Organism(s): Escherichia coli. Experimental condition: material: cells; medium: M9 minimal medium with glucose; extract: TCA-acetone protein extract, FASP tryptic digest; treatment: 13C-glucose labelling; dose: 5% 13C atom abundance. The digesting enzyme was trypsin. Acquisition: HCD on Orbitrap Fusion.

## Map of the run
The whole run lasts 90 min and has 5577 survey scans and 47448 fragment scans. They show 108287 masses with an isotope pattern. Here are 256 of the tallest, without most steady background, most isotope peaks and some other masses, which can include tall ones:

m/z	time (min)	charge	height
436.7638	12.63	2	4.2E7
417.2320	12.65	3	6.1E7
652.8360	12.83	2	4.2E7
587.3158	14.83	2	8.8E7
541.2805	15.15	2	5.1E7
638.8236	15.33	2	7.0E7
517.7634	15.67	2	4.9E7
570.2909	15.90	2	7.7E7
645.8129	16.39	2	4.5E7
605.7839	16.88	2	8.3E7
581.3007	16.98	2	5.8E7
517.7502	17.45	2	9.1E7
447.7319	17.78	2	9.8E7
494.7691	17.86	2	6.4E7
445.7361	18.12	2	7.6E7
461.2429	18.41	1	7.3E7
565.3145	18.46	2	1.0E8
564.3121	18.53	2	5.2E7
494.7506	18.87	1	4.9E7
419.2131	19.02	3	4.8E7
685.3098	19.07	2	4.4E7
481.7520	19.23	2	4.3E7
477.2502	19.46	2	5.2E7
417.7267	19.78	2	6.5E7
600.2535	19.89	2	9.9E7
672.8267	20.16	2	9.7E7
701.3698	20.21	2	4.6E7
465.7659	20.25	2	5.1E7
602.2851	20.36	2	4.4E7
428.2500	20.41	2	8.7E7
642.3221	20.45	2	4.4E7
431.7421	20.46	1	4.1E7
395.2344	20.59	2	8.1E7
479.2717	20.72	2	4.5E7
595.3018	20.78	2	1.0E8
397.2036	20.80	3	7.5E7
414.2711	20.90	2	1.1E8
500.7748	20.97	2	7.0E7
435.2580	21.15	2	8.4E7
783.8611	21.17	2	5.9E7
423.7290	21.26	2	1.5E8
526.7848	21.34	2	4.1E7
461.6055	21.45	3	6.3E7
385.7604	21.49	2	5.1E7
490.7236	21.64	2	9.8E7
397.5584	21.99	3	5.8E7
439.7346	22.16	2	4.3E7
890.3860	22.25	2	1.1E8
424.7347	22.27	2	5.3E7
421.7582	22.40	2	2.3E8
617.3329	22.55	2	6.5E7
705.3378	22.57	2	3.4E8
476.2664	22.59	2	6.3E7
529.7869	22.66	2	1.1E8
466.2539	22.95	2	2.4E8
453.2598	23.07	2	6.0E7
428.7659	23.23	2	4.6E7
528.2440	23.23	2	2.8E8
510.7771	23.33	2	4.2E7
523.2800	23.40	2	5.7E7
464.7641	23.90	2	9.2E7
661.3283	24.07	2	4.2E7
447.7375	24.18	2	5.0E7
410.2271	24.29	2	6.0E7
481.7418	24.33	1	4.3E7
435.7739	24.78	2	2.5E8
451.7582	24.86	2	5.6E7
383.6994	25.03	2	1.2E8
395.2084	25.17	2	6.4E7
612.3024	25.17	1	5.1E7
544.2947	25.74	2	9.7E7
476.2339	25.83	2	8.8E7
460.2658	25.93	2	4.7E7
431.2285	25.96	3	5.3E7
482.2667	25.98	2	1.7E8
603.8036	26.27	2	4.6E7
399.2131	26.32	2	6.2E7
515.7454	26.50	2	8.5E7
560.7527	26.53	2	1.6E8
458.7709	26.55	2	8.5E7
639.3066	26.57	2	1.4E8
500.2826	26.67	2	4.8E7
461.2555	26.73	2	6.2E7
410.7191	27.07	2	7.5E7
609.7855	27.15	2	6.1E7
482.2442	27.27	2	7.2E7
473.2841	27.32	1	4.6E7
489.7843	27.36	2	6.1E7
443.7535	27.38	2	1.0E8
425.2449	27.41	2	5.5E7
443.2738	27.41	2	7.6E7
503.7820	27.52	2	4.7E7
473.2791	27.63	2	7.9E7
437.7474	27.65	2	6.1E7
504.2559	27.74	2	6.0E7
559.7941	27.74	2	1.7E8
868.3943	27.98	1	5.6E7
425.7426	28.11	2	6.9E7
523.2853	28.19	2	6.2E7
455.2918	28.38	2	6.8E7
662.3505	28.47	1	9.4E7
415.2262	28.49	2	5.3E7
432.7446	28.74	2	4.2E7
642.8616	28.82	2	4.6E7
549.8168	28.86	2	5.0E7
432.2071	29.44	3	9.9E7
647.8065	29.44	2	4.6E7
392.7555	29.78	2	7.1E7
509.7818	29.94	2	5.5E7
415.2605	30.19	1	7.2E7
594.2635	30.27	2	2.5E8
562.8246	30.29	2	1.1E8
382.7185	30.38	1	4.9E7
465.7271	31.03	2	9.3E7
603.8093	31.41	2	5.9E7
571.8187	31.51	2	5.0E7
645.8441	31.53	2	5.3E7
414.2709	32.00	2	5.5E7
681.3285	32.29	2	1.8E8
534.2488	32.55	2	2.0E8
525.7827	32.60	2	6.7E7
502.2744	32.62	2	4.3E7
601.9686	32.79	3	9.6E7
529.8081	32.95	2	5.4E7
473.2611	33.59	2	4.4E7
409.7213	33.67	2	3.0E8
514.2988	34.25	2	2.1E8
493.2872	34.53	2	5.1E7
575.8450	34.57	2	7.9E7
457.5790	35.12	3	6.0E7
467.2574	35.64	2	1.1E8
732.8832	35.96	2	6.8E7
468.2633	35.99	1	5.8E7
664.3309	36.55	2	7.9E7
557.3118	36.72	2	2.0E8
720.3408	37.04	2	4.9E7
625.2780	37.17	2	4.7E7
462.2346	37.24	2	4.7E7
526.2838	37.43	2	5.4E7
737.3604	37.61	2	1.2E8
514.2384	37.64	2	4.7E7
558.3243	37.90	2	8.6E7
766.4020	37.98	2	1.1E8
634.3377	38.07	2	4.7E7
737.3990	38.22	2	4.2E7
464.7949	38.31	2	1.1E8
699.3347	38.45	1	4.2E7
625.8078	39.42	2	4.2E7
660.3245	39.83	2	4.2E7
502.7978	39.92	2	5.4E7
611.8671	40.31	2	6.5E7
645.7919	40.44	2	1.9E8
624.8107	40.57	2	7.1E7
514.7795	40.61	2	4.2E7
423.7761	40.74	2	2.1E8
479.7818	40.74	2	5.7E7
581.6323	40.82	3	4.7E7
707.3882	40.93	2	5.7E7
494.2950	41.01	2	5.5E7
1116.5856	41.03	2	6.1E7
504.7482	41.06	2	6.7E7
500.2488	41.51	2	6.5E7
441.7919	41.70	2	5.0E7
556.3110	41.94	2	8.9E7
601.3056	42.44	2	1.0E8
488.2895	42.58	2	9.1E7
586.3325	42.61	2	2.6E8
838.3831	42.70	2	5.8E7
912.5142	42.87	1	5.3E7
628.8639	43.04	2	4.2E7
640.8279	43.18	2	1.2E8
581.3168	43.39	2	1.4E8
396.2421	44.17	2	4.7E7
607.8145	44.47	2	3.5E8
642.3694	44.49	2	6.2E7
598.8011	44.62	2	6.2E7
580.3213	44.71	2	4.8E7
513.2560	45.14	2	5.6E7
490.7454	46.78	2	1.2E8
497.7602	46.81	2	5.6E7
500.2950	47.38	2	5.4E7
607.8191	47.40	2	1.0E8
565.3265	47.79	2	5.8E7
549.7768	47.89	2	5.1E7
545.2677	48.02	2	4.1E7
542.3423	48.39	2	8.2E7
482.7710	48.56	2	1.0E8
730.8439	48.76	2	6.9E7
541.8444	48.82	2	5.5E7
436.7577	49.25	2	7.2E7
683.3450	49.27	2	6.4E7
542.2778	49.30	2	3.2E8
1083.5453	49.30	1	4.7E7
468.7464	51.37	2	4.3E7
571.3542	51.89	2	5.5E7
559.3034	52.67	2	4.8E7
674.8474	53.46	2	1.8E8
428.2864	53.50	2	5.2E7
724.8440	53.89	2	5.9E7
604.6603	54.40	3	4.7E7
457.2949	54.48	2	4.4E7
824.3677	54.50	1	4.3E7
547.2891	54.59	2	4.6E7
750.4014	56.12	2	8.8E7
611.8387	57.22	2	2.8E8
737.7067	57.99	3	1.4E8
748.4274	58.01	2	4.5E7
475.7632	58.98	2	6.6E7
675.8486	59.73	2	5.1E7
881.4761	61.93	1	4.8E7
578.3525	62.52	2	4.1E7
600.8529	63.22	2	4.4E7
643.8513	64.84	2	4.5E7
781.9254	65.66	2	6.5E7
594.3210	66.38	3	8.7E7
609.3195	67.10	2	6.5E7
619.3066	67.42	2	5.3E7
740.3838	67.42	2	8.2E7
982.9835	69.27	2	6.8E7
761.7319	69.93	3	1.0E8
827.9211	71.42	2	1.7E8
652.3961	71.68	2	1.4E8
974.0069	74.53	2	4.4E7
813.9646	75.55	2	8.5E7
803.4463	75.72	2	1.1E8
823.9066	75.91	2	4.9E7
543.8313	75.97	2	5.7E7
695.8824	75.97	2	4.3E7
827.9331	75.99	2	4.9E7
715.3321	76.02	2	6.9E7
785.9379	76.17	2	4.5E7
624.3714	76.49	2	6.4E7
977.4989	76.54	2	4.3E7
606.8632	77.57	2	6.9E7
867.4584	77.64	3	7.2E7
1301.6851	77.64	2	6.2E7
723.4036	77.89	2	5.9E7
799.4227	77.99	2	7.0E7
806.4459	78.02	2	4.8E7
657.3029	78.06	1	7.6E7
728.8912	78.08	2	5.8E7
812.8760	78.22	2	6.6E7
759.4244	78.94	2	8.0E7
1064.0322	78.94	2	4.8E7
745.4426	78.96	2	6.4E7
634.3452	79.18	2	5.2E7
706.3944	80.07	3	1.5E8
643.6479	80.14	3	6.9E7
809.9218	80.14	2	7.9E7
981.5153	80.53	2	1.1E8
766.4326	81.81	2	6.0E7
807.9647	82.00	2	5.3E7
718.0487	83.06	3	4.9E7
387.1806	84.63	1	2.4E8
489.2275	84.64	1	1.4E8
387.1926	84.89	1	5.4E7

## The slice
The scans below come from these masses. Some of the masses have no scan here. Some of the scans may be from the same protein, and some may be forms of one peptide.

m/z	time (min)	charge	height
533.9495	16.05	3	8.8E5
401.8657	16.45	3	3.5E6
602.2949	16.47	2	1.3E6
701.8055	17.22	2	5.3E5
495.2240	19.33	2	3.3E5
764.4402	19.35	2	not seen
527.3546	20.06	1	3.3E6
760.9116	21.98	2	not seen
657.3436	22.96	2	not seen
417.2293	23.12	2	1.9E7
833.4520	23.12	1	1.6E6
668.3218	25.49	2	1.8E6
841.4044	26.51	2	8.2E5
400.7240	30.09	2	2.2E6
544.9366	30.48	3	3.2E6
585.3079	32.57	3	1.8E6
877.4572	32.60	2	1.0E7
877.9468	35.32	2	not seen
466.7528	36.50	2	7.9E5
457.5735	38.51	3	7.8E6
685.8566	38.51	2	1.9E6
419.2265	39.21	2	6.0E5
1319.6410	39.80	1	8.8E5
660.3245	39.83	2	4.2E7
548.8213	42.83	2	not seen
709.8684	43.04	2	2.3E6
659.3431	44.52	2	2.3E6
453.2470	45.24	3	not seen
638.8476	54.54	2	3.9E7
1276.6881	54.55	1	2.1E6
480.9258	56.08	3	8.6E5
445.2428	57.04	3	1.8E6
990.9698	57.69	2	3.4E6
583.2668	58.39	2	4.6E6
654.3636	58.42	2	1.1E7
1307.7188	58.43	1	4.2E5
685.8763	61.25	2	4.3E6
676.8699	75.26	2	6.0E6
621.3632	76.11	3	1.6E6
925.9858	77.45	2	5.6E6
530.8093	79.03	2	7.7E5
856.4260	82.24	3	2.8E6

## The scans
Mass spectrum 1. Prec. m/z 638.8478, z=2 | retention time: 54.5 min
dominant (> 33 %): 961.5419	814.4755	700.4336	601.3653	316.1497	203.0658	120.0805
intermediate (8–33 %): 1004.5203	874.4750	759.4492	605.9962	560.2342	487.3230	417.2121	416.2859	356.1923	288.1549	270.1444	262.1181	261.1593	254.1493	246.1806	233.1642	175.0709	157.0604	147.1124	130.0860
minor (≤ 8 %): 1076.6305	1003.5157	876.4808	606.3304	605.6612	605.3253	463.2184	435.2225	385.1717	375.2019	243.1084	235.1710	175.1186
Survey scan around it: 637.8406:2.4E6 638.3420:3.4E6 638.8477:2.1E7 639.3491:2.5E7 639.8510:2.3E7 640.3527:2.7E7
What it could be:
- SDLFNVNAGIVK	secure
From: Malate dehydrogenase (mdh, P61891)
Peak labels: 120.0805 = imm. F, 130.0860 = y1-NH3, 147.1124 = y1, 175.0709 = a2, 203.0658 = b2, 233.1642 = internal-LF-CO, 243.1084 = internal-NAG, 246.1806 = y2, 261.1593 = internal-LF, 262.1181 = internal-FN, 288.1549 = a3, 316.1497 = b3, 356.1923 = internal-NAGI, 375.2019 = internal-LFN, 416.2859 = y4, 435.2225 = a4, 463.2184 = b4, 487.3230 = y5, 560.2342 = b5-NH3, 601.3653 = y6, 700.4336 = y7, 814.4755 = y8, 961.5419 = y9

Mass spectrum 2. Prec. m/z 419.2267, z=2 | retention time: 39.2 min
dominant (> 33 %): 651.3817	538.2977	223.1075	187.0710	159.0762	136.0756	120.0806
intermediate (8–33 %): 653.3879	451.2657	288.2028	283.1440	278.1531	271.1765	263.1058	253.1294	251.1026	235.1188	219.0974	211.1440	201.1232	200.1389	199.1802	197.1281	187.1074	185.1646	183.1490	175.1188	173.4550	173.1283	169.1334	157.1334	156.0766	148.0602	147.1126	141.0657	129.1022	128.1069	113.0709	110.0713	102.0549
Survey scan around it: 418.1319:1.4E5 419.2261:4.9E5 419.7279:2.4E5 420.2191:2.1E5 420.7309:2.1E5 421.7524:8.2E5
What it could be:
- DALSYLR	secure
From: DNA helicase II (uvrD, P03018)
Peak labels: 136.0756 = imm. Y, 159.0762 = a2, 173.1283 = internal-LS-CO, 175.1188 = y1, 187.0710 = b2, 201.1232 = internal-LS, 223.1075 = internal-SY-CO, 251.1026 = internal-SY, 271.1765 = y2-NH3, 288.2028 = y2, 451.2657 = y3, 538.2977 = y4, 651.3817 = y5

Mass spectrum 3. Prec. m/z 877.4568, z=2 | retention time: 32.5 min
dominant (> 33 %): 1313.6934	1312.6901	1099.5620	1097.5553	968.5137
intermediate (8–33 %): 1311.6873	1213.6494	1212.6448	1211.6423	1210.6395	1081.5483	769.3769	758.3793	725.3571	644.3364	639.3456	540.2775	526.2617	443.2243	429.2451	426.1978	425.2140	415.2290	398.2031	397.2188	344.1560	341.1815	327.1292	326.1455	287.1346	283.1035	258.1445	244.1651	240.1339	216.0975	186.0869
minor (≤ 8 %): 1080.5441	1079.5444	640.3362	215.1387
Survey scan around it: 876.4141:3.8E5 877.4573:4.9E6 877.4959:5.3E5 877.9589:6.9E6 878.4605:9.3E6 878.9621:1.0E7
What it could be:
- ANTGVTLEPINSQNAPK	secure
From: Glutamate/gamma-aminobutyrate antiporter (gadC, P58229)
Peak labels: 186.0869 = b2, 215.1387 = internal-TL, 216.0975 = internal-NT, 240.1339 = internal-TGV-H2O, 244.1651 = y2, 258.1445 = internal-TGV, 287.1346 = b3, 326.1455 = b4-H2O, 327.1292 = b4-NH3, 344.1560 = b4, 415.2290 = a5, 425.2140 = b5-H2O, 426.1978 = b5-NH3, 429.2451 = y4, 443.2243 = b5, 526.2617 = b6-H2O, 540.2775 = y5-NH3, 639.3456 = b7-H2O, 644.3364 = y6, 758.3793 = y7, 769.3769 = b8-NH3, 968.5137 = y9, 1079.5444 = y10-H2O, 1080.5441 = y10-H2O 13C, 1081.5483 = y10-H2O 13C2, 1097.5553 = y10, 1210.6395 = y11, 1211.6423 = y11 13C, 1212.6448 = y11 13C2, 1213.6494 = y11 13C3, 1311.6873 = y12, 1312.6901 = y12 13C, 1313.6934 = y12 13C2

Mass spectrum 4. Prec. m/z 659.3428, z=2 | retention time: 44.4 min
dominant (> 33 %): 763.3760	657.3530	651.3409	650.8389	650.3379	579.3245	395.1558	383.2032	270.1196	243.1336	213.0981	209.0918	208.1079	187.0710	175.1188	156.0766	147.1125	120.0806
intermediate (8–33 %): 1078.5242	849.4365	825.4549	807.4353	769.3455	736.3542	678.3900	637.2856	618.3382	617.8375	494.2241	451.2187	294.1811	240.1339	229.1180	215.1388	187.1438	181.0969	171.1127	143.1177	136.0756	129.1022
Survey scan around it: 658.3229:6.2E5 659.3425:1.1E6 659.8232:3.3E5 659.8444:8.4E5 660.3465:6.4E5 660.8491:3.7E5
What it could be:
- QPGEVEVPVIGGH	secure
From: Malate dehydrogenase (mdh, P61891)
Peak labels: 143.1177 = internal-IG-CO, 156.0766 = y1, 171.1127 = internal-IG, 187.0710 = internal-GE, 208.1079 = b2-H2O, 209.0918 = b2-NH3, 213.0981 = y2, 229.1180 = internal-EV, 270.1196 = y3, 383.2032 = y4, 395.1558 = b4-NH3, 494.2241 = b5-NH3, 579.3245 = y6, 650.3379 = prec-H2O(2+), 650.8389 = prec-H2O(2+) 13C, 651.3409 = prec-H2O(2+) 13C2, 678.3900 = y7, 807.4353 = y8

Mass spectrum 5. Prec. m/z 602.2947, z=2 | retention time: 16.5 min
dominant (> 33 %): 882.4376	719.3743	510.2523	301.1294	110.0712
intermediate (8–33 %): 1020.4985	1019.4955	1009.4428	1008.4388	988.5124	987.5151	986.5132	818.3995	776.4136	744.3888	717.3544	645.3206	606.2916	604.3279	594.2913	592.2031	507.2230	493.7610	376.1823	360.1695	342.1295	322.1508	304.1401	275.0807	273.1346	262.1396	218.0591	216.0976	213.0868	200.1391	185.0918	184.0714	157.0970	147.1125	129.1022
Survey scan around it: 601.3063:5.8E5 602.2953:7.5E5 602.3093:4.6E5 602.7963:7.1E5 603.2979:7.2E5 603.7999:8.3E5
What it could be:
- SPHYIVMNDK	secure
From: Glutamate/gamma-aminobutyrate antiporter (gadC, P58229)
Peak labels: 110.0712 = imm. H, 129.1022 = y1-H2O, 147.1125 = y1, 157.0970 = a2, 185.0918 = b2, 262.1396 = y2, 273.1346 = internal-HY-CO, 301.1294 = internal-HY, 304.1401 = b3-H2O, 322.1508 = b3, 376.1823 = y3, 507.2230 = y4, 510.2523 = y8(2+), 606.2916 = y5, 719.3743 = y6, 882.4376 = y7, 1019.4955 = y8, 1020.4985 = y8 13C

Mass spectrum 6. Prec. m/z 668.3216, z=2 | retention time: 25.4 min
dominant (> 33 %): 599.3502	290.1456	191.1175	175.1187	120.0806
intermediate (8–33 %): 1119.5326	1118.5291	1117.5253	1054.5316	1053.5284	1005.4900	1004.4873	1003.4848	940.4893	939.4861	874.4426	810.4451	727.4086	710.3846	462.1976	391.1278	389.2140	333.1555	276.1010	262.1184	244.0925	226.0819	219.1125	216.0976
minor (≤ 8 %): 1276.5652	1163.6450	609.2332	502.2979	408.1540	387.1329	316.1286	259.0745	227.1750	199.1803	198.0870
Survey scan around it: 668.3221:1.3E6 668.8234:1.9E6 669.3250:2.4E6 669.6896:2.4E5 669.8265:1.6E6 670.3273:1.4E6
What it could be:
- AFNEM[+15.9949]QPIVDR	secure
From: Small ribosomal subunit protein bS20 (rpsT, P0A7U9)
Peak labels: 120.0806 = imm. F, 175.1187 = y1, 191.1175 = a2, 216.0976 = internal-NE-CO, 219.1125 = b2, 226.0819 = internal-NE-H2O, 244.0925 = internal-NE, 262.1184 = internal-FN, 276.1010 = internal-M[+15.9949]Q, 290.1456 = y2, 316.1286 = b3-NH3, 333.1555 = b3, 389.2140 = y3, 391.1278 = internal-NEM[+15.9949], 462.1976 = b4, 502.2979 = y4, 599.3502 = y5, 609.2332 = b5, 710.3846 = y6-NH3, 727.4086 = y6, 810.4451 = y7-CH4SO, 874.4426 = y7, 939.4861 = y8-CH4SO, 940.4893 = y8-CH4SO 13C, 1003.4848 = y8, 1004.4873 = y8 13C, 1005.4900 = y8 13C2, 1053.5284 = y9-CH4SO, 1054.5316 = y9-CH4SO 13C, 1117.5253 = y9, 1118.5291 = y9 13C, 1119.5326 = y9 13C2

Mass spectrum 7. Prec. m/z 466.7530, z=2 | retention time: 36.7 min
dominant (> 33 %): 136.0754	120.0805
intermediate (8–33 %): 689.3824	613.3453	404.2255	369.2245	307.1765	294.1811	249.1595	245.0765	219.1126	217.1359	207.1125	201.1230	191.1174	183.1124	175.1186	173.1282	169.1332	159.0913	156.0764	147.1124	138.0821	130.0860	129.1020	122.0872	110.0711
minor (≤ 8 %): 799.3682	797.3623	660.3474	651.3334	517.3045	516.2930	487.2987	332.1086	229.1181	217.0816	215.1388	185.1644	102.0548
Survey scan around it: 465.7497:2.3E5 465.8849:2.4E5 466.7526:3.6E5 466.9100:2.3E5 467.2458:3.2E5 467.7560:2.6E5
What it could be:
- AFTPFPPR	secure
From: tRNA-modifying protein YgfZ (ygfZ, Q8XD41)
Peak labels: 120.0805 = imm. F, 175.1186 = y1, 191.1174 = a2, 219.1126 = b2, 307.1765 = y5(2+), 369.2245 = y3, 516.2930 = y4, 613.3453 = y5

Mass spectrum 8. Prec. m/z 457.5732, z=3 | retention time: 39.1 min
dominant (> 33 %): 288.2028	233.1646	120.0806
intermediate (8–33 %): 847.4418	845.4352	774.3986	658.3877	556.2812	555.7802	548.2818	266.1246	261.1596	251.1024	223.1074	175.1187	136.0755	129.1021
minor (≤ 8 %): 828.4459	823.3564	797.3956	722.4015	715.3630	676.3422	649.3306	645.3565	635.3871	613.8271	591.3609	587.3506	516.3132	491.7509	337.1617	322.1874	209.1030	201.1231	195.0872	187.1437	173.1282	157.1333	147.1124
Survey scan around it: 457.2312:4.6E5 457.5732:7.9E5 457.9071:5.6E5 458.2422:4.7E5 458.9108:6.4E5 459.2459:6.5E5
What it could be:
- FLAGHAEELDLR	secure
From: Cytosol non-specific dipeptidase (pepD, P15288)
Peak labels: 120.0806 = imm. F, 175.1187 = y1, 195.0872 = internal-GH, 209.1030 = internal-HA, 233.1646 = a2, 261.1596 = b2, 266.1246 = internal-AGH, 288.2028 = y2, 337.1617 = internal-AGHA, 491.7509 = y8(2+), 516.3132 = y4, 555.7802 = y10(2+), 556.2812 = y10(2+) 13C, 645.3565 = y5, 774.3986 = y6, 845.4352 = y7

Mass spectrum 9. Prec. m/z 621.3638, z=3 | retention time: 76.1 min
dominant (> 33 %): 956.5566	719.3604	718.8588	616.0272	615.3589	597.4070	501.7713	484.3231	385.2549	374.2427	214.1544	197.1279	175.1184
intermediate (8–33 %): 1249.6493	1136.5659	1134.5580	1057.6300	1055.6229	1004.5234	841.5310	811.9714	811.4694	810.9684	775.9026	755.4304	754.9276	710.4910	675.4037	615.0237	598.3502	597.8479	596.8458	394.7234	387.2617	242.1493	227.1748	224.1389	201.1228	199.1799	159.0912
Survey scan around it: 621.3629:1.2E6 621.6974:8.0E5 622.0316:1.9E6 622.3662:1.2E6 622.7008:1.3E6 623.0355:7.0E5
What it could be:
- QLINTVHVDMLIVPLR via the M+1 peak	secure
From: Universal stress protein A (uspA, P0AED2)
Peak labels: 175.1184 = y1, 197.1279 = internal-VP, 199.1799 = internal-LI-CO, 201.1228 = internal-TV, 214.1544 = a2, 224.1389 = b2-H2O, 227.1748 = internal-LI, 242.1493 = b2, 385.2549 = y3, 394.7234 = b7-H2O(2+), 484.3231 = y4, 501.7713 = b9-H2O(2+), 596.8458 = y10(2+), 597.4070 = y5, 615.0237 = prec-H2O(3+), 615.3589 = prec-H2O(3+) 13C, 710.4910 = y6, 841.5310 = y7, 956.5566 = y8, 1055.6229 = y9, 1134.5580 = b10-NH3

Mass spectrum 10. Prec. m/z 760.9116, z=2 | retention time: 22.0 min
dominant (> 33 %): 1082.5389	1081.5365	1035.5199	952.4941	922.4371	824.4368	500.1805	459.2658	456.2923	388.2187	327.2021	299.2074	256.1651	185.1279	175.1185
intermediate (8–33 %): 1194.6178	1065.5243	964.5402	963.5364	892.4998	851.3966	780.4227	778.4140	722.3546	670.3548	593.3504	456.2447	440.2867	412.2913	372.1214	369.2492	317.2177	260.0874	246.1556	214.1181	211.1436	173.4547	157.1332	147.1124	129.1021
What it could be:
- LAAALEQGSSHPLAR	secure
From: Copper-exporting P-type ATPase (copA, Q8XD24)
Peak labels: 157.1332 = a2, 175.1185 = y1, 185.1279 = b2, 211.1436 = internal-PL, 214.1181 = internal-AAA, 246.1556 = y2, 256.1651 = b3, 299.2074 = a4, 327.2021 = b4, 412.2913 = a5, 440.2867 = b5, 456.2923 = y4, 593.3504 = y5, 824.4368 = y8, 952.4941 = y9, 1065.5243 = b11, 1081.5365 = y10, 1082.5389 = y10 13C, 1194.6178 = y11

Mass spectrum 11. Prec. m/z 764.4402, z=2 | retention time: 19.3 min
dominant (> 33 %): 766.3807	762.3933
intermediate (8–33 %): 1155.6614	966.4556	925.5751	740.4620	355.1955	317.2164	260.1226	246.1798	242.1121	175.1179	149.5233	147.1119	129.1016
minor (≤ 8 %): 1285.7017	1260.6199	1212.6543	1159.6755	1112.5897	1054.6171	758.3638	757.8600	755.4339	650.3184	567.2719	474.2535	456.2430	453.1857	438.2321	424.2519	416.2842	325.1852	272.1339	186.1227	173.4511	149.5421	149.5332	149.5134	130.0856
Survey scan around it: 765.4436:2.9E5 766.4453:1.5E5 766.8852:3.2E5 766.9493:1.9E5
What it could be:
- TGTLTEGKPQVVAVK	secure
From: Copper-exporting P-type ATPase (copA, Q8XD24)
Peak labels: 129.1016 = y1-H2O, 130.0856 = y1-NH3, 147.1119 = y1, 242.1121 = b3-H2O, 246.1798 = y2, 260.1226 = b3, 317.2164 = y3, 325.1852 = internal-PQV, 355.1955 = b4-H2O, 416.2842 = y4, 424.2519 = internal-PQVV, 456.2430 = b5-H2O, 474.2535 = b5, 740.4620 = y7, 755.4339 = prec-H2O(2+), 925.5751 = y9, 1054.6171 = y10, 1112.5897 = b11, 1155.6614 = y11

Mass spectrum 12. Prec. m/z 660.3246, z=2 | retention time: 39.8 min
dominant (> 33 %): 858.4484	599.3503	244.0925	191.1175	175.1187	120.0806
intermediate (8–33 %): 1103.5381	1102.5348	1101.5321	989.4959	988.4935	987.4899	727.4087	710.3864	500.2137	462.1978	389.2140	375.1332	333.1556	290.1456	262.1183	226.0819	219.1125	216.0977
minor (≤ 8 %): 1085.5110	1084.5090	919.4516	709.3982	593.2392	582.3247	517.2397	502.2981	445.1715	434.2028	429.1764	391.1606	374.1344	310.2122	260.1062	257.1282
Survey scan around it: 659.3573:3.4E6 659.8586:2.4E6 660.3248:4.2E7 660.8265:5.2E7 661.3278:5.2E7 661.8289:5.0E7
Relative to scan 6, the neutral mass is about 15.99 Da lighter. Recurring here: that scan's b3, b4, y1, y2, y3, y4, y5 and y6. Shifted by that mass: scan 6's b5 to 593.2392, y7 to 858.4484, y8 to 987.4899, y9 to 1101.5321.
What it could be:
- AFNEMQPIVDR	secure
From: Small ribosomal subunit protein bS20 (rpsT, P0A7U9)
Peak labels: 120.0806 = imm. F, 175.1187 = y1, 191.1175 = a2, 216.0977 = internal-NE-CO, 219.1125 = b2, 226.0819 = internal-NE-H2O, 244.0925 = internal-NE, 260.1062 = internal-MQ, 262.1183 = internal-FN, 290.1456 = y2, 310.2122 = internal-PIV, 333.1556 = b3, 375.1332 = internal-NEM, 389.2140 = y3, 391.1606 = internal-FNE, 434.2028 = a4, 445.1715 = b4-NH3, 462.1978 = b4, 502.2981 = y4, 582.3247 = y5-NH3, 593.2392 = b5, 599.3503 = y5, 709.3982 = y6-H2O, 710.3864 = y6-NH3, 727.4087 = y6, 858.4484 = y7, 987.4899 = y8, 988.4935 = y8 13C, 989.4959 = y8 13C2, 1084.5090 = y9-NH3, 1085.5110 = y9-NH3 13C, 1101.5321 = y9, 1102.5348 = y9 13C, 1103.5381 = y9 13C2

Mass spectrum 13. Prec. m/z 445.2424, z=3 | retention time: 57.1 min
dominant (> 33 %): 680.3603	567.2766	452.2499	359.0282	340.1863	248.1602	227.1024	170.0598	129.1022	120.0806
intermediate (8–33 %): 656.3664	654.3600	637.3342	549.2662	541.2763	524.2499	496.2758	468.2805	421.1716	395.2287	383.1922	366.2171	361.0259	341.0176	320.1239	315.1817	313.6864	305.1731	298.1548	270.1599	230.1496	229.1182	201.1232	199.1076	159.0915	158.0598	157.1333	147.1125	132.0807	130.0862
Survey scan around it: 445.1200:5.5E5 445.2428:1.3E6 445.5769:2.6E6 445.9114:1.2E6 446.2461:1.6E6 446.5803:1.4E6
What it could be:
- WKPEILDGFTK	secure
From: Oligoribonuclease (orn, Q8XDP0)
Peak labels: 120.0806 = imm. F, 129.1022 = y1-H2O, 130.0862 = y1-NH3, 147.1125 = y1, 159.0915 = imm. W, 199.1076 = internal-PE-CO, 201.1232 = internal-LD-CO, 227.1024 = internal-PE, 229.1182 = internal-LD, 230.1496 = y2-H2O, 248.1602 = y2, 298.1548 = b2-NH3, 315.1817 = b2, 320.1239 = internal-DGF, 340.1863 = internal-PEI, 395.2287 = y3, 421.1716 = internal-DGFT, 452.2499 = y4, 468.2805 = internal-KPEI, 524.2499 = b4-NH3, 541.2763 = b4, 549.2662 = y5-H2O, 567.2766 = y5, 637.3342 = b5-NH3, 654.3600 = b5, 680.3603 = y6

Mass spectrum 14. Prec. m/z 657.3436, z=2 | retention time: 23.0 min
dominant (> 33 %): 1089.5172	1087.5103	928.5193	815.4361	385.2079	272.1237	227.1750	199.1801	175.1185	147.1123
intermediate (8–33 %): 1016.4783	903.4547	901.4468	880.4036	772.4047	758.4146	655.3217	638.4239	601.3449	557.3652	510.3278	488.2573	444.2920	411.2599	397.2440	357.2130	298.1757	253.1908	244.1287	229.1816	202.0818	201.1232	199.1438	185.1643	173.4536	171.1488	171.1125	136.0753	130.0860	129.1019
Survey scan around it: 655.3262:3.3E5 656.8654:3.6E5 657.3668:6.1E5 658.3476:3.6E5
What it could be:
- LLADEGNINAQR	secure
From: Polyamine export protein (paeA, P0AE47)
Peak labels: 175.1185 = y1, 199.1801 = a2, 227.1750 = b2, 488.2573 = y4, 601.3449 = y5, 772.4047 = y7, 901.4468 = y8, 1016.4783 = y9, 1087.5103 = y10

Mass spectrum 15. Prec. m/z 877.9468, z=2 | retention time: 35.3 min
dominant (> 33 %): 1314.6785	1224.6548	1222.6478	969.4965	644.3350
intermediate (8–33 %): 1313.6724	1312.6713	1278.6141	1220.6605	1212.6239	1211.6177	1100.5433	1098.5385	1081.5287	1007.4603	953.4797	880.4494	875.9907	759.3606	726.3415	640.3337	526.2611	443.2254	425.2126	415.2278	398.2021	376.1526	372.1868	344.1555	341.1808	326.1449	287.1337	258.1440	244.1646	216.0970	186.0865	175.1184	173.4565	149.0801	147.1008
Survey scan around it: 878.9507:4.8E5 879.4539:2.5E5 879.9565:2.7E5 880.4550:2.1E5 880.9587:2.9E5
Against scan 3, this peptide measures about 0.98 Da heavier. The peaks in common include scan 3's b2, b3, b4, b5, y2 and y6. Shifted by that mass: that scan's y7 to 759.3606, y9 to 969.4965, y10 to 1098.5385, y11 to 1211.6177, y12 to 1312.6713.
What it could be:
- ANTGVTLEPIN[+0.9840]SQNAPK	probable
From: Glutamate/gamma-aminobutyrate antiporter (gadC, P58229)
Peak labels: 186.0865 = b2, 216.0970 = internal-NT, 244.1646 = y2, 258.1440 = internal-TGV, 287.1337 = b3, 326.1449 = b4-H2O, 344.1555 = b4, 372.1868 = internal-NTGV, 415.2278 = a5, 425.2126 = b5-H2O, 443.2254 = b5, 526.2611 = b6-H2O, 640.3337 = b7-NH3, 644.3350 = y6, 759.3606 = y7, 969.4965 = y9, 1098.5385 = y10, 1211.6177 = y11, 1212.6239 = y11 13C, 1312.6713 = y12, 1313.6724 = y12 13C, 1314.6785 = y12 13C2

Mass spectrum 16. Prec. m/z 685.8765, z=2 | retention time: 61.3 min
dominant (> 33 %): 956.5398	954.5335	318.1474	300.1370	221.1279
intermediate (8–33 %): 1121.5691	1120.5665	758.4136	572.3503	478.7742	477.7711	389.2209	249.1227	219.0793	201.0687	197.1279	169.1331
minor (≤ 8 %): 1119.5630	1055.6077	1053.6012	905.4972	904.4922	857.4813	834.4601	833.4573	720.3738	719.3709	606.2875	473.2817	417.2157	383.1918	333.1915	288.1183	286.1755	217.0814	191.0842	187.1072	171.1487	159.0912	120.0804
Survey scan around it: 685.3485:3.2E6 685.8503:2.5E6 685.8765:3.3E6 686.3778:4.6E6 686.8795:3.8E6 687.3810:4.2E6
What it could be:
- MSVVPVADVLQGR	secure
From: Asparagine--tRNA ligase (asnS, P0A8M0)
Peak labels: 169.1331 = internal-VP-CO, 187.1072 = internal-SV, 191.0842 = a2, 197.1279 = internal-VP, 201.0687 = b2-H2O, 219.0793 = b2, 286.1755 = internal-SVV, 300.1370 = b3-H2O, 318.1474 = b3, 383.1918 = internal-PVAD, 389.2209 = a4, 417.2157 = b4, 473.2817 = y4, 477.7711 = y9(2+), 572.3503 = y5, 758.4136 = y7, 857.4813 = y8, 954.5335 = y9, 1053.6012 = y10

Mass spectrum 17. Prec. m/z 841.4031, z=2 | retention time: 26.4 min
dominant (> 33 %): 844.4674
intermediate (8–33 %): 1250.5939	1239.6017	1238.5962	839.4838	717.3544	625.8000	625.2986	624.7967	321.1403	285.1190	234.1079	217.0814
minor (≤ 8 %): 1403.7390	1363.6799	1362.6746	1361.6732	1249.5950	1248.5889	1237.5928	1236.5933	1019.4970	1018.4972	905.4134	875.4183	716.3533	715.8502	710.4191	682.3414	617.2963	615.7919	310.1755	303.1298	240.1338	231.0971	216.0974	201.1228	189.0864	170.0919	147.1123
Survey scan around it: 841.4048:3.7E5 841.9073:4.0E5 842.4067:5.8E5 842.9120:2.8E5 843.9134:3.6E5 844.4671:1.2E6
What it could be:
- ISEETHHALTELSTN	probable
From: Universal stress protein A (uspA, P0AED2)
Peak labels: 201.1228 = b2, 216.0974 = y2-H2O, 217.0814 = y2-NH3, 234.1079 = y2, 303.1298 = y3-H2O, 321.1403 = y3, 615.7919 = b11-H2O(2+), 624.7967 = b11(2+), 625.2986 = b11(2+) 13C, 625.8000 = b11(2+) 13C2, 715.8502 = b13-H2O(2+), 716.3533 = b13-H2O(2+) 13C, 905.4134 = b8, 1018.4972 = b9, 1019.4970 = b9 13C, 1248.5889 = b11, 1249.5950 = b11 13C, 1250.5939 = b11 13C2, 1361.6732 = b12, 1362.6746 = b12 13C, 1363.6799 = b12 13C2

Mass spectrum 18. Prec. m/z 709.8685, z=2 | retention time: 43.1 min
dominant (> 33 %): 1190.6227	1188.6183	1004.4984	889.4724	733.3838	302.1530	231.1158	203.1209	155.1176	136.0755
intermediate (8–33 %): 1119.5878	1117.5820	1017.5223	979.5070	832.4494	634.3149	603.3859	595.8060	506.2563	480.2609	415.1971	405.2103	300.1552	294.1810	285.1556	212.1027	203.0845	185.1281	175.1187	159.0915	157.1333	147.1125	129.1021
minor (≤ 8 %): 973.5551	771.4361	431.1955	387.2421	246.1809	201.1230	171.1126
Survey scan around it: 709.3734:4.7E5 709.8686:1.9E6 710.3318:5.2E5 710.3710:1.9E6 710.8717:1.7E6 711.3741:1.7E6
What it could be:
- VMALDGVVQTTER	secure
From: Polyamine aminopropyltransferase (speE, P66834)
Peak labels: 157.1333 = internal-AL-CO, 175.1187 = y1, 185.1281 = internal-AL, 203.0845 = internal-MA, 203.1209 = a2, 231.1158 = b2, 300.1552 = internal-ALD, 302.1530 = b3, 405.2103 = y3, 431.1955 = internal-MALD, 506.2563 = y4, 634.3149 = y5, 733.3838 = y6, 832.4494 = y7, 889.4724 = y8, 1004.4984 = y9, 1117.5820 = y10, 1188.6183 = y11

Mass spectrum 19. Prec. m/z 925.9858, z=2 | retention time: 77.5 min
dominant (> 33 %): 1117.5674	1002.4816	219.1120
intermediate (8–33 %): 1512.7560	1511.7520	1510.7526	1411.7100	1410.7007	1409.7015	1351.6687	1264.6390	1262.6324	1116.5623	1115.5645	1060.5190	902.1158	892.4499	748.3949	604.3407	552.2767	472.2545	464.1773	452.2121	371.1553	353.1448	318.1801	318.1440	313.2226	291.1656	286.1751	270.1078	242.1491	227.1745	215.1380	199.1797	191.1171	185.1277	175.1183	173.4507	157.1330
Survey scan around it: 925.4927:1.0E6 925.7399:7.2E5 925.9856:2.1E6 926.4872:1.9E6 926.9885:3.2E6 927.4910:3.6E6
What it could be:
- ALGVTFFLPEGDAISASR	secure
From: ATP-dependent zinc metalloprotease FtsH (ftsH, Q8X9L0)
Peak labels: 157.1330 = a2, 175.1183 = y1, 185.1277 = b2, 242.1491 = b3, 604.3407 = y6, 1002.4816 = y10, 1115.5645 = y11, 1262.6324 = y12, 1409.7015 = y13, 1410.7007 = y13 13C, 1411.7100 = y13 13C2, 1510.7526 = y14, 1511.7520 = y14 13C, 1512.7560 = y14 13C2

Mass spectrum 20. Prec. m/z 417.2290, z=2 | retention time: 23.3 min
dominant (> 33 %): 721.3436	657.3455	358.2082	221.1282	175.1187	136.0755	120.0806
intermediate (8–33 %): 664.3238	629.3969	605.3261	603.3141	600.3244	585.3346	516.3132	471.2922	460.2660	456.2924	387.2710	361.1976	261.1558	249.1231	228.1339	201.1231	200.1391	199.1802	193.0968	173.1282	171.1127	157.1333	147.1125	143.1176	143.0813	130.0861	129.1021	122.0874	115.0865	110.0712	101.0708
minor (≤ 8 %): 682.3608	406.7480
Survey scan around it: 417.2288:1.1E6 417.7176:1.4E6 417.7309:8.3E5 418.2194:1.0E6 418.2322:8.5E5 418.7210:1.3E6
What it could be:
- TFNIPGGK	secure
From: Glutamate/gamma-aminobutyrate antiporter (gadC, P58229)
Peak labels: 120.0806 = imm. F, 129.1021 = y1-H2O, 130.0861 = y1-NH3, 147.1125 = y1, 221.1282 = a2, 249.1231 = b2, 261.1558 = y3, 358.2082 = y4, 471.2922 = y5, 585.3346 = y6
Probable co-eluting peptide: LGGM[+15.9949]VWR/2 at m/z 417.72, with 171.1127 = b2, 175.1187 = y1, 228.1339 = b3, 361.1976 = y2, 460.2660 = y3, 664.3238 = y5, 721.3436 = y6

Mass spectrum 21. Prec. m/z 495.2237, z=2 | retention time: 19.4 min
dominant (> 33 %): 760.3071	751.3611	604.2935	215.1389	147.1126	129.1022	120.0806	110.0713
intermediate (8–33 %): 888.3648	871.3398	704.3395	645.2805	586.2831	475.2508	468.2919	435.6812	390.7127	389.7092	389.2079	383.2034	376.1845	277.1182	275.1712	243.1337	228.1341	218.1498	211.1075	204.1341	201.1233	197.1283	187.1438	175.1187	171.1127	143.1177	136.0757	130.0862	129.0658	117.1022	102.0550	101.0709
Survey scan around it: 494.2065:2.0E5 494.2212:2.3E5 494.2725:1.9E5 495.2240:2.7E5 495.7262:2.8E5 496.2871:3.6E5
What it could be:
- VQDFC[+57.0215]YR via the M+2 peak	secure
From: Regulator of sigma E protease (rseP, P0AEH2)
Peak labels: 101.0709 = imm. Q, 120.0806 = imm. F, 136.0757 = imm. Y, 175.1187 = y1, 211.1075 = b2-NH3, 228.1341 = b2, 435.6812 = y6-H2O(2+), 645.2805 = y4, 760.3071 = y5, 871.3398 = y6-NH3, 888.3648 = y6

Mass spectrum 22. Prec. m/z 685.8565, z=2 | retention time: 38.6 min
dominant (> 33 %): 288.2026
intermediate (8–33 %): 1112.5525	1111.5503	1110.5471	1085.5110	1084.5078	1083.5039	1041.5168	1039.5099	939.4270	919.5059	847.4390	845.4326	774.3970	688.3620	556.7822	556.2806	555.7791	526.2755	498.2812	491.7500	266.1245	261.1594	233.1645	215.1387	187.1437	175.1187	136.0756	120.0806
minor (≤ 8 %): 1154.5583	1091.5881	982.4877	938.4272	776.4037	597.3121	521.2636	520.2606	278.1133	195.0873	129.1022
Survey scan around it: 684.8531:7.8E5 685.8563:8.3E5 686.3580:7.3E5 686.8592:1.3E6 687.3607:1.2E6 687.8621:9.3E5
Same neutral mass as scan 8, at another charge and at about the same time. Shared peaks include that scan's b2, y1, y2, y6, y7, y8(2+) and y10(2+).
What it could be:
- FLAGHAEELDLR	secure
From: Cytosol non-specific dipeptidase (pepD, P15288)
Peak labels: 120.0806 = imm. F, 175.1187 = y1, 195.0873 = internal-GH, 233.1645 = a2, 261.1594 = b2, 266.1245 = internal-AGH, 288.2026 = y2, 491.7500 = y8(2+), 498.2812 = a5, 520.2606 = y9(2+), 526.2755 = b5, 555.7791 = y10(2+), 556.2806 = y10(2+) 13C, 556.7822 = y10(2+) 13C2, 597.3121 = b6, 774.3970 = y6, 845.4326 = y7, 982.4877 = y8, 1039.5099 = y9, 1083.5039 = b10, 1084.5078 = b10 13C, 1085.5110 = b10 13C2, 1110.5471 = y10, 1111.5503 = y10 13C, 1112.5525 = y10 13C2

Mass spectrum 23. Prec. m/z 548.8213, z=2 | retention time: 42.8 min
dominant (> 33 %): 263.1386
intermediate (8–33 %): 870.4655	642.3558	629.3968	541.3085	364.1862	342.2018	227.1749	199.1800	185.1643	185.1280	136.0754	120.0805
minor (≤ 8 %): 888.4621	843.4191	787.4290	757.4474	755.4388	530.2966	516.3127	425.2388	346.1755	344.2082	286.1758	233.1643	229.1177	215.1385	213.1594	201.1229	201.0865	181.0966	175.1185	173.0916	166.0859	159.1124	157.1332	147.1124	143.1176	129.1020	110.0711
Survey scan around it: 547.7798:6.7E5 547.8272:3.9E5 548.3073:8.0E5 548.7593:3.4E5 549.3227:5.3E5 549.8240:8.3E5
What it could be:
- LLDLTPPTAR	secure
From: Copper-exporting P-type ATPase (copA, Q8XD24)
Peak labels: 175.1185 = y1, 199.1800 = a2, 227.1749 = b2, 342.2018 = b3, 541.3085 = y5, 642.3558 = y6, 755.4388 = y7, 870.4655 = y8

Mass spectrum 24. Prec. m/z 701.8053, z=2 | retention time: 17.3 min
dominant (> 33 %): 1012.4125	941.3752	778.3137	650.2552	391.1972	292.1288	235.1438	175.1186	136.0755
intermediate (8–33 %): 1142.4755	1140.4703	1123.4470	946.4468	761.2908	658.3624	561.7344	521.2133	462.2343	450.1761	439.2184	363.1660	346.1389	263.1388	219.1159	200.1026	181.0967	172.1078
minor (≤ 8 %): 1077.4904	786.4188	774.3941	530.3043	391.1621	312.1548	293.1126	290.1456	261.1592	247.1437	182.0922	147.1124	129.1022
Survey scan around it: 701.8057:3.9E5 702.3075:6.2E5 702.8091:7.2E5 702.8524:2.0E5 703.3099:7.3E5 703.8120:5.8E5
What it could be:
- VYQAYQEAC[+57.0215]DR	secure
From: DNA helicase II (uvrD, P03018)
Peak labels: 136.0755 = imm. Y, 172.1078 = internal-QA-CO, 175.1186 = y1, 200.1026 = internal-QA, 235.1438 = a2, 263.1388 = b2, 290.1456 = y2, 292.1288 = internal-YQ, 363.1660 = internal-YQA, 391.1972 = b3, 450.1761 = y3, 462.2343 = b4, 521.2133 = y4, 561.7344 = y9-H2O(2+), 650.2552 = y5, 761.2908 = y6-NH3, 778.3137 = y6, 941.3752 = y7, 1012.4125 = y8, 1123.4470 = y9-NH3, 1140.4703 = y9

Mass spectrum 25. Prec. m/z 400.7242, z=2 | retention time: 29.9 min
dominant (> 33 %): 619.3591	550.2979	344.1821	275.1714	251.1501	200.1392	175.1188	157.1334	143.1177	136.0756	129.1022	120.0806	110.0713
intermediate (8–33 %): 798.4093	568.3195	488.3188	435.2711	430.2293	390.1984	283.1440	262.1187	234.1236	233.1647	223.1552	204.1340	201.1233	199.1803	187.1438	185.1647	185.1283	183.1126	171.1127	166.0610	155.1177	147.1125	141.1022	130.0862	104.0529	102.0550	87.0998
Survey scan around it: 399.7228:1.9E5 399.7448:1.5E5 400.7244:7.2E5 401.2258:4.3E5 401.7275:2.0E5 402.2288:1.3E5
What it could be: unknown

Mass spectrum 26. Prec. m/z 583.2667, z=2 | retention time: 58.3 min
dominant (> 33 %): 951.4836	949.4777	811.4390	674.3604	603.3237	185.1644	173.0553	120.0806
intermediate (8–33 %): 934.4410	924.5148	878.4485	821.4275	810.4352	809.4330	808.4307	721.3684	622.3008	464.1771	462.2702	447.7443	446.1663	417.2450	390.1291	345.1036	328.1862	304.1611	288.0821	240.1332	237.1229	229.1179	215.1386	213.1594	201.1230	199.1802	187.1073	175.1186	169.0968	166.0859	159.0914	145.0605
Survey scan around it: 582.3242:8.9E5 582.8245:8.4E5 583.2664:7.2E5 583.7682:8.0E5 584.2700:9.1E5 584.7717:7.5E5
What it could be:
- DGDGFAWIER	secure
From: tRNA-modifying protein YgfZ (ygfZ, Q8XD41)
Peak labels: 120.0806 = imm. F, 145.0605 = a2, 159.0914 = imm. W, 173.0553 = b2, 175.1186 = y1, 288.0821 = b3, 304.1611 = y2, 345.1036 = b4, 417.2450 = y3, 603.3237 = y4, 674.3604 = y5, 821.4275 = y6, 878.4485 = y7

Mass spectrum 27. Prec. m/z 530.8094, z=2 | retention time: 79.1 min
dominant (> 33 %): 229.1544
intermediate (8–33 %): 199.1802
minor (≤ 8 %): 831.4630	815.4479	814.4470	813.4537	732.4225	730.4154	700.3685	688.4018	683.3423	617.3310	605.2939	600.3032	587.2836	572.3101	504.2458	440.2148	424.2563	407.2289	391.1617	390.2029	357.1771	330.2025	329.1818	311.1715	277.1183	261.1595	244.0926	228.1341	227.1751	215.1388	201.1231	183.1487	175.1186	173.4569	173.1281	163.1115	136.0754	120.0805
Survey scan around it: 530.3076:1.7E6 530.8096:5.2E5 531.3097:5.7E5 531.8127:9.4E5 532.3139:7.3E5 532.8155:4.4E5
What it could be:
- RAIQSEKAR via the M+2 peak	outside chance
From: Small ribosomal subunit protein bS20 (rpsT, P0A7U9), if the peptide is right
Peak labels: 175.1186 = y1, 407.2289 = b7(2+), 572.3101 = y5-H2O, 700.3685 = y6-H2O, 813.4537 = b7, 814.4470 = y7-NH3, 815.4479 = y7-NH3 13C, 831.4630 = y7

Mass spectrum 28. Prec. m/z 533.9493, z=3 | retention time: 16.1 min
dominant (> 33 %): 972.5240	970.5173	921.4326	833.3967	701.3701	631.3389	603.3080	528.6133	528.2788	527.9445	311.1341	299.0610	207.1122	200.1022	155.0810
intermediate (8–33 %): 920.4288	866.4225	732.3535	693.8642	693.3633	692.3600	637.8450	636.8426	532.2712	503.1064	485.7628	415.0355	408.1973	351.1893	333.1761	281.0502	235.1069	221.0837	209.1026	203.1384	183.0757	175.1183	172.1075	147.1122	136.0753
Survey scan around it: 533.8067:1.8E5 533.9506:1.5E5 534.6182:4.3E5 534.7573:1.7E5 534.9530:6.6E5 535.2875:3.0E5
What it could be:
- QAQSSKPEIGQLADK	probable
From: Copper-exporting P-type ATPase (copA, Q8XD24)
Peak labels: 147.1122 = y1, 172.1075 = a2, 183.0757 = b2-NH3, 200.1022 = b2, 311.1341 = b3-NH3, 333.1761 = y3, 485.7628 = y9(2+), 527.9445 = prec-H2O(3+), 528.2788 = prec-H2O(3+) 13C, 528.6133 = prec-H2O(3+) 13C2, 631.3389 = y6, 636.8426 = y12(2+), 692.3600 = y13-NH3(2+), 970.5173 = y9

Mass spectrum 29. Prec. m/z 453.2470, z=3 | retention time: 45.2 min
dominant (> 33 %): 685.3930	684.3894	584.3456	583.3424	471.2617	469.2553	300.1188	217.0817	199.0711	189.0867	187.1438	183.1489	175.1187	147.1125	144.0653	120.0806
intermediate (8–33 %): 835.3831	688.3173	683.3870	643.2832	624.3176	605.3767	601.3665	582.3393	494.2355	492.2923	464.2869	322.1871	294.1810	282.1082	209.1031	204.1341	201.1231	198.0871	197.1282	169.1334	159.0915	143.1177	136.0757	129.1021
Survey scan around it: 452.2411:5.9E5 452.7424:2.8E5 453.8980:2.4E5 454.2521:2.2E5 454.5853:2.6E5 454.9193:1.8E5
What it could be:
- IIHAGLEC[+57.0215]GLFK	probable
From: Cytosol non-specific dipeptidase (pepD, P15288)
Peak labels: 120.0806 = imm. F, 129.1021 = y1-H2O, 147.1125 = y1, 204.1341 = y3(2+), 294.1810 = y2, 464.2869 = y4, 492.2923 = b5, 605.3767 = b6, 624.3176 = y5

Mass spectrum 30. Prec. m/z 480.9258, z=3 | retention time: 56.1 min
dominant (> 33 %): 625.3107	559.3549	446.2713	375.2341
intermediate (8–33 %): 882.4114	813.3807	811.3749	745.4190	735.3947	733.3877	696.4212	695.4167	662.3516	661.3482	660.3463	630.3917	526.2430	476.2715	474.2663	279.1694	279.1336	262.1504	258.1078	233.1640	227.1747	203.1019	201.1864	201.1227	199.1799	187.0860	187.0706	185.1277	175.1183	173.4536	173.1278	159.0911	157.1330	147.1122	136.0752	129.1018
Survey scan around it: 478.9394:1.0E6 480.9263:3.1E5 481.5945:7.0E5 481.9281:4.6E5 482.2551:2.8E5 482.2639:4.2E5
What it could be:
- HSLMGVADALAISR	secure
From: Copper-exporting P-type ATPase (copA, Q8XD24)
Peak labels: 157.1330 = internal-AL-CO, 173.1278 = internal-SL-CO, 175.1183 = y1, 185.1277 = internal-AL, 187.0706 = internal-AD, 201.1227 = internal-SL, 258.1078 = internal-ADA, 262.1504 = y2, 375.2341 = y3, 446.2713 = y4, 526.2430 = b5, 559.3549 = y5, 625.3107 = b6, 630.3917 = y6, 745.4190 = y7, 811.3749 = b8, 882.4114 = b9

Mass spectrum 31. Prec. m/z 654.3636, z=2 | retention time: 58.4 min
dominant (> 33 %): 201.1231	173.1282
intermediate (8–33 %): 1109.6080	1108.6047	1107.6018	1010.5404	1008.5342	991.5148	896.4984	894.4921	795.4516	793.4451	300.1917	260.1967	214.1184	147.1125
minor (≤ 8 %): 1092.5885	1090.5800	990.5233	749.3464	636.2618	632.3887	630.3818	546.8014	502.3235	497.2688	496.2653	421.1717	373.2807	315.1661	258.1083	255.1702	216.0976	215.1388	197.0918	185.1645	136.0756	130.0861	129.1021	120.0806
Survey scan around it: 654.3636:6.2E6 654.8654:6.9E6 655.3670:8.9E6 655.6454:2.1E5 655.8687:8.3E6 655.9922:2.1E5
What it could be:
- SLVNTYQEILK	secure
From: Cytosol non-specific dipeptidase (pepD, P15288)
Peak labels: 129.1021 = y1-H2O, 130.0861 = y1-NH3, 136.0756 = imm. Y, 147.1125 = y1, 173.1282 = a2, 201.1231 = b2, 214.1184 = internal-VN, 216.0976 = internal-NT, 258.1083 = internal-QE, 260.1967 = y2, 300.1917 = b3, 315.1661 = internal-VNT, 373.2807 = y3, 421.1717 = internal-YQE, 497.2688 = b5-H2O, 502.3235 = y4, 630.3818 = y5, 793.4451 = y6, 894.4921 = y7, 990.5233 = y8-H2O, 991.5148 = y8-NH3, 1008.5342 = y8, 1090.5800 = y9-NH3, 1107.6018 = y9, 1108.6047 = y9 13C, 1109.6080 = y9 13C2

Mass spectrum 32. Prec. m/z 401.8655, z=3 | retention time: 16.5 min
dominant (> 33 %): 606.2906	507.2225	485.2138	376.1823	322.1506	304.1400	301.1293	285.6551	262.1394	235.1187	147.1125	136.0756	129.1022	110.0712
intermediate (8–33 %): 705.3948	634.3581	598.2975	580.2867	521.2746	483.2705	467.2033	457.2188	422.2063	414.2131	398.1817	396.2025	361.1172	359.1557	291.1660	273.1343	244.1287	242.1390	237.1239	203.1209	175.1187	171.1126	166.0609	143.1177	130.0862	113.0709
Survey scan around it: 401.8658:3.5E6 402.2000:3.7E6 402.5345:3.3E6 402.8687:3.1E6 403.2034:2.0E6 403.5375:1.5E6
Same neutral mass as scan 5, in a different charge state and at about the same time. Shared peaks include scan 5's b3, y1, y2, y3, y4 and y5.
What it could be:
- SPHYIVMNDK	secure
From: Glutamate/gamma-aminobutyrate antiporter (gadC, P58229)
Peak labels: 110.0712 = imm. H, 129.1022 = y1-H2O, 130.0862 = y1-NH3, 136.0756 = imm. Y, 147.1125 = y1, 235.1187 = internal-PH, 244.1287 = y2-H2O, 262.1394 = y2, 273.1343 = internal-HY-CO, 301.1293 = internal-HY, 304.1400 = b3-H2O, 322.1506 = b3, 359.1557 = y3-NH3, 361.1172 = internal-MND, 376.1823 = y3, 398.1817 = internal-PHY, 414.2131 = internal-HYI, 457.2188 = a4, 467.2033 = b4-H2O, 485.2138 = b4, 507.2225 = y4, 580.2867 = b5-H2O, 598.2975 = b5, 606.2906 = y5

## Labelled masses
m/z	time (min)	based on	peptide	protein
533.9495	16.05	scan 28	QAQSSKPEIGQLADK	copA
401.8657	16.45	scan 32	SPHYIVMNDK	gadC
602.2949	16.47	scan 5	SPHYIVMNDK	gadC
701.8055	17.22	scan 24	VYQAYQEAC[+57.0215]DR	uvrD
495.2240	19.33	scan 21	VQDFC[+57.0215]YR via the M+2 peak	rseP
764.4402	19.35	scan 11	TGTLTEGKPQVVAVK	copA
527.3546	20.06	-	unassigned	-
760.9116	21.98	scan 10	LAAALEQGSSHPLAR	copA
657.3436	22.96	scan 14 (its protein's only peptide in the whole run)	LLADEGNINAQR	paeA (rests on one peptide)
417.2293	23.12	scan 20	TFNIPGGK	gadC
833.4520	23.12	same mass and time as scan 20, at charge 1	TFNIPGGK	gadC
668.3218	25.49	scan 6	AFNEM[+15.9949]QPIVDR	rpsT
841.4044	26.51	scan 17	ISEETHHALTELSTN	uspA
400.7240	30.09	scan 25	unassigned	-
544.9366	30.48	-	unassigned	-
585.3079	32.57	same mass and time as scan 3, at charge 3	ANTGVTLEPINSQNAPK	gadC
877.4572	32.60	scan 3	ANTGVTLEPINSQNAPK	gadC
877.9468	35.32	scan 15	ANTGVTLEPIN[+0.9840]SQNAPK	gadC
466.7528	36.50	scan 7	AFTPFPPR	ygfZ
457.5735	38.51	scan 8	FLAGHAEELDLR	pepD
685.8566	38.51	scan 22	FLAGHAEELDLR	pepD
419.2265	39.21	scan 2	DALSYLR	uvrD
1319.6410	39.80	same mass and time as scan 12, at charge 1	AFNEMQPIVDR	rpsT
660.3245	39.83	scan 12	AFNEMQPIVDR	rpsT
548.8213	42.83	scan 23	LLDLTPPTAR	copA
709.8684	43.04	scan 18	VMALDGVVQTTER	speE
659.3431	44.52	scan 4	QPGEVEVPVIGGH	mdh
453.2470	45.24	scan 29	IIHAGLEC[+57.0215]GLFK	pepD
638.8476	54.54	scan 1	SDLFNVNAGIVK	mdh
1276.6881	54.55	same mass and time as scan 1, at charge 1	SDLFNVNAGIVK	mdh
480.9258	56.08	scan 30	HSLMGVADALAISR	copA
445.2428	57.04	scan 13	WKPEILDGFTK	orn
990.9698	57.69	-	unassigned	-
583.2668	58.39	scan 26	DGDGFAWIER	ygfZ
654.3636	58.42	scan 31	SLVNTYQEILK	pepD
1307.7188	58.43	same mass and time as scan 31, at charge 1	SLVNTYQEILK	pepD
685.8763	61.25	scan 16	MSVVPVADVLQGR	asnS
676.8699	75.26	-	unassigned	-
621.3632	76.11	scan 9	QLINTVHVDMLIVPLR via the M+1 peak	uspA
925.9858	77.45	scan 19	ALGVTFFLPEGDAISASR	ftsH
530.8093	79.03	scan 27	RAIQSEKAR via the M+2 peak (only a guess)	rpsT, if the peptide is right
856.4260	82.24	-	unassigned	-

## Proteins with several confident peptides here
- Scans 1 and 4: 2 peptides of Malate dehydrogenase (mdh, P61891). These scans cover residues 88-99 and 165-177 of its 312 residues.
- Scans 2 and 24: 2 peptides of DNA helicase II (uvrD, P03018). These scans cover residues 173-183 and 390-396 of its 720 residues.
- Scans 3, 5, 15, 20 and 32: 3 peptides of Glutamate/gamma-aminobutyrate antiporter (gadC, P58229). These scans cover residues 402-409, 473-489 and 500-509 of its 511 residues.
- Scans 7 and 26: 2 peptides of tRNA-modifying protein YgfZ (ygfZ, Q8XD41). These scans cover residues 2-9 and 78-87 of its 326 residues.
- Scans 8, 22, 29 and 31: 3 peptides of Cytosol non-specific dipeptidase (pepD, P15288). These scans cover residues 234-245, 278-288 and 427-438 of its 485 residues.
- Scans 9 and 17: 2 peptides of Universal stress protein A (uspA, P0AED2). These scans cover residues 62-76 and 125-140 of its 144 residues.
- Scans 10, 11, 23, 28 and 30: 5 peptides of Copper-exporting P-type ATPase (copA, Q8XD24). These scans cover residues 317-326, 421-435, 525-539, 552-566 and 755-768 of its 834 residues.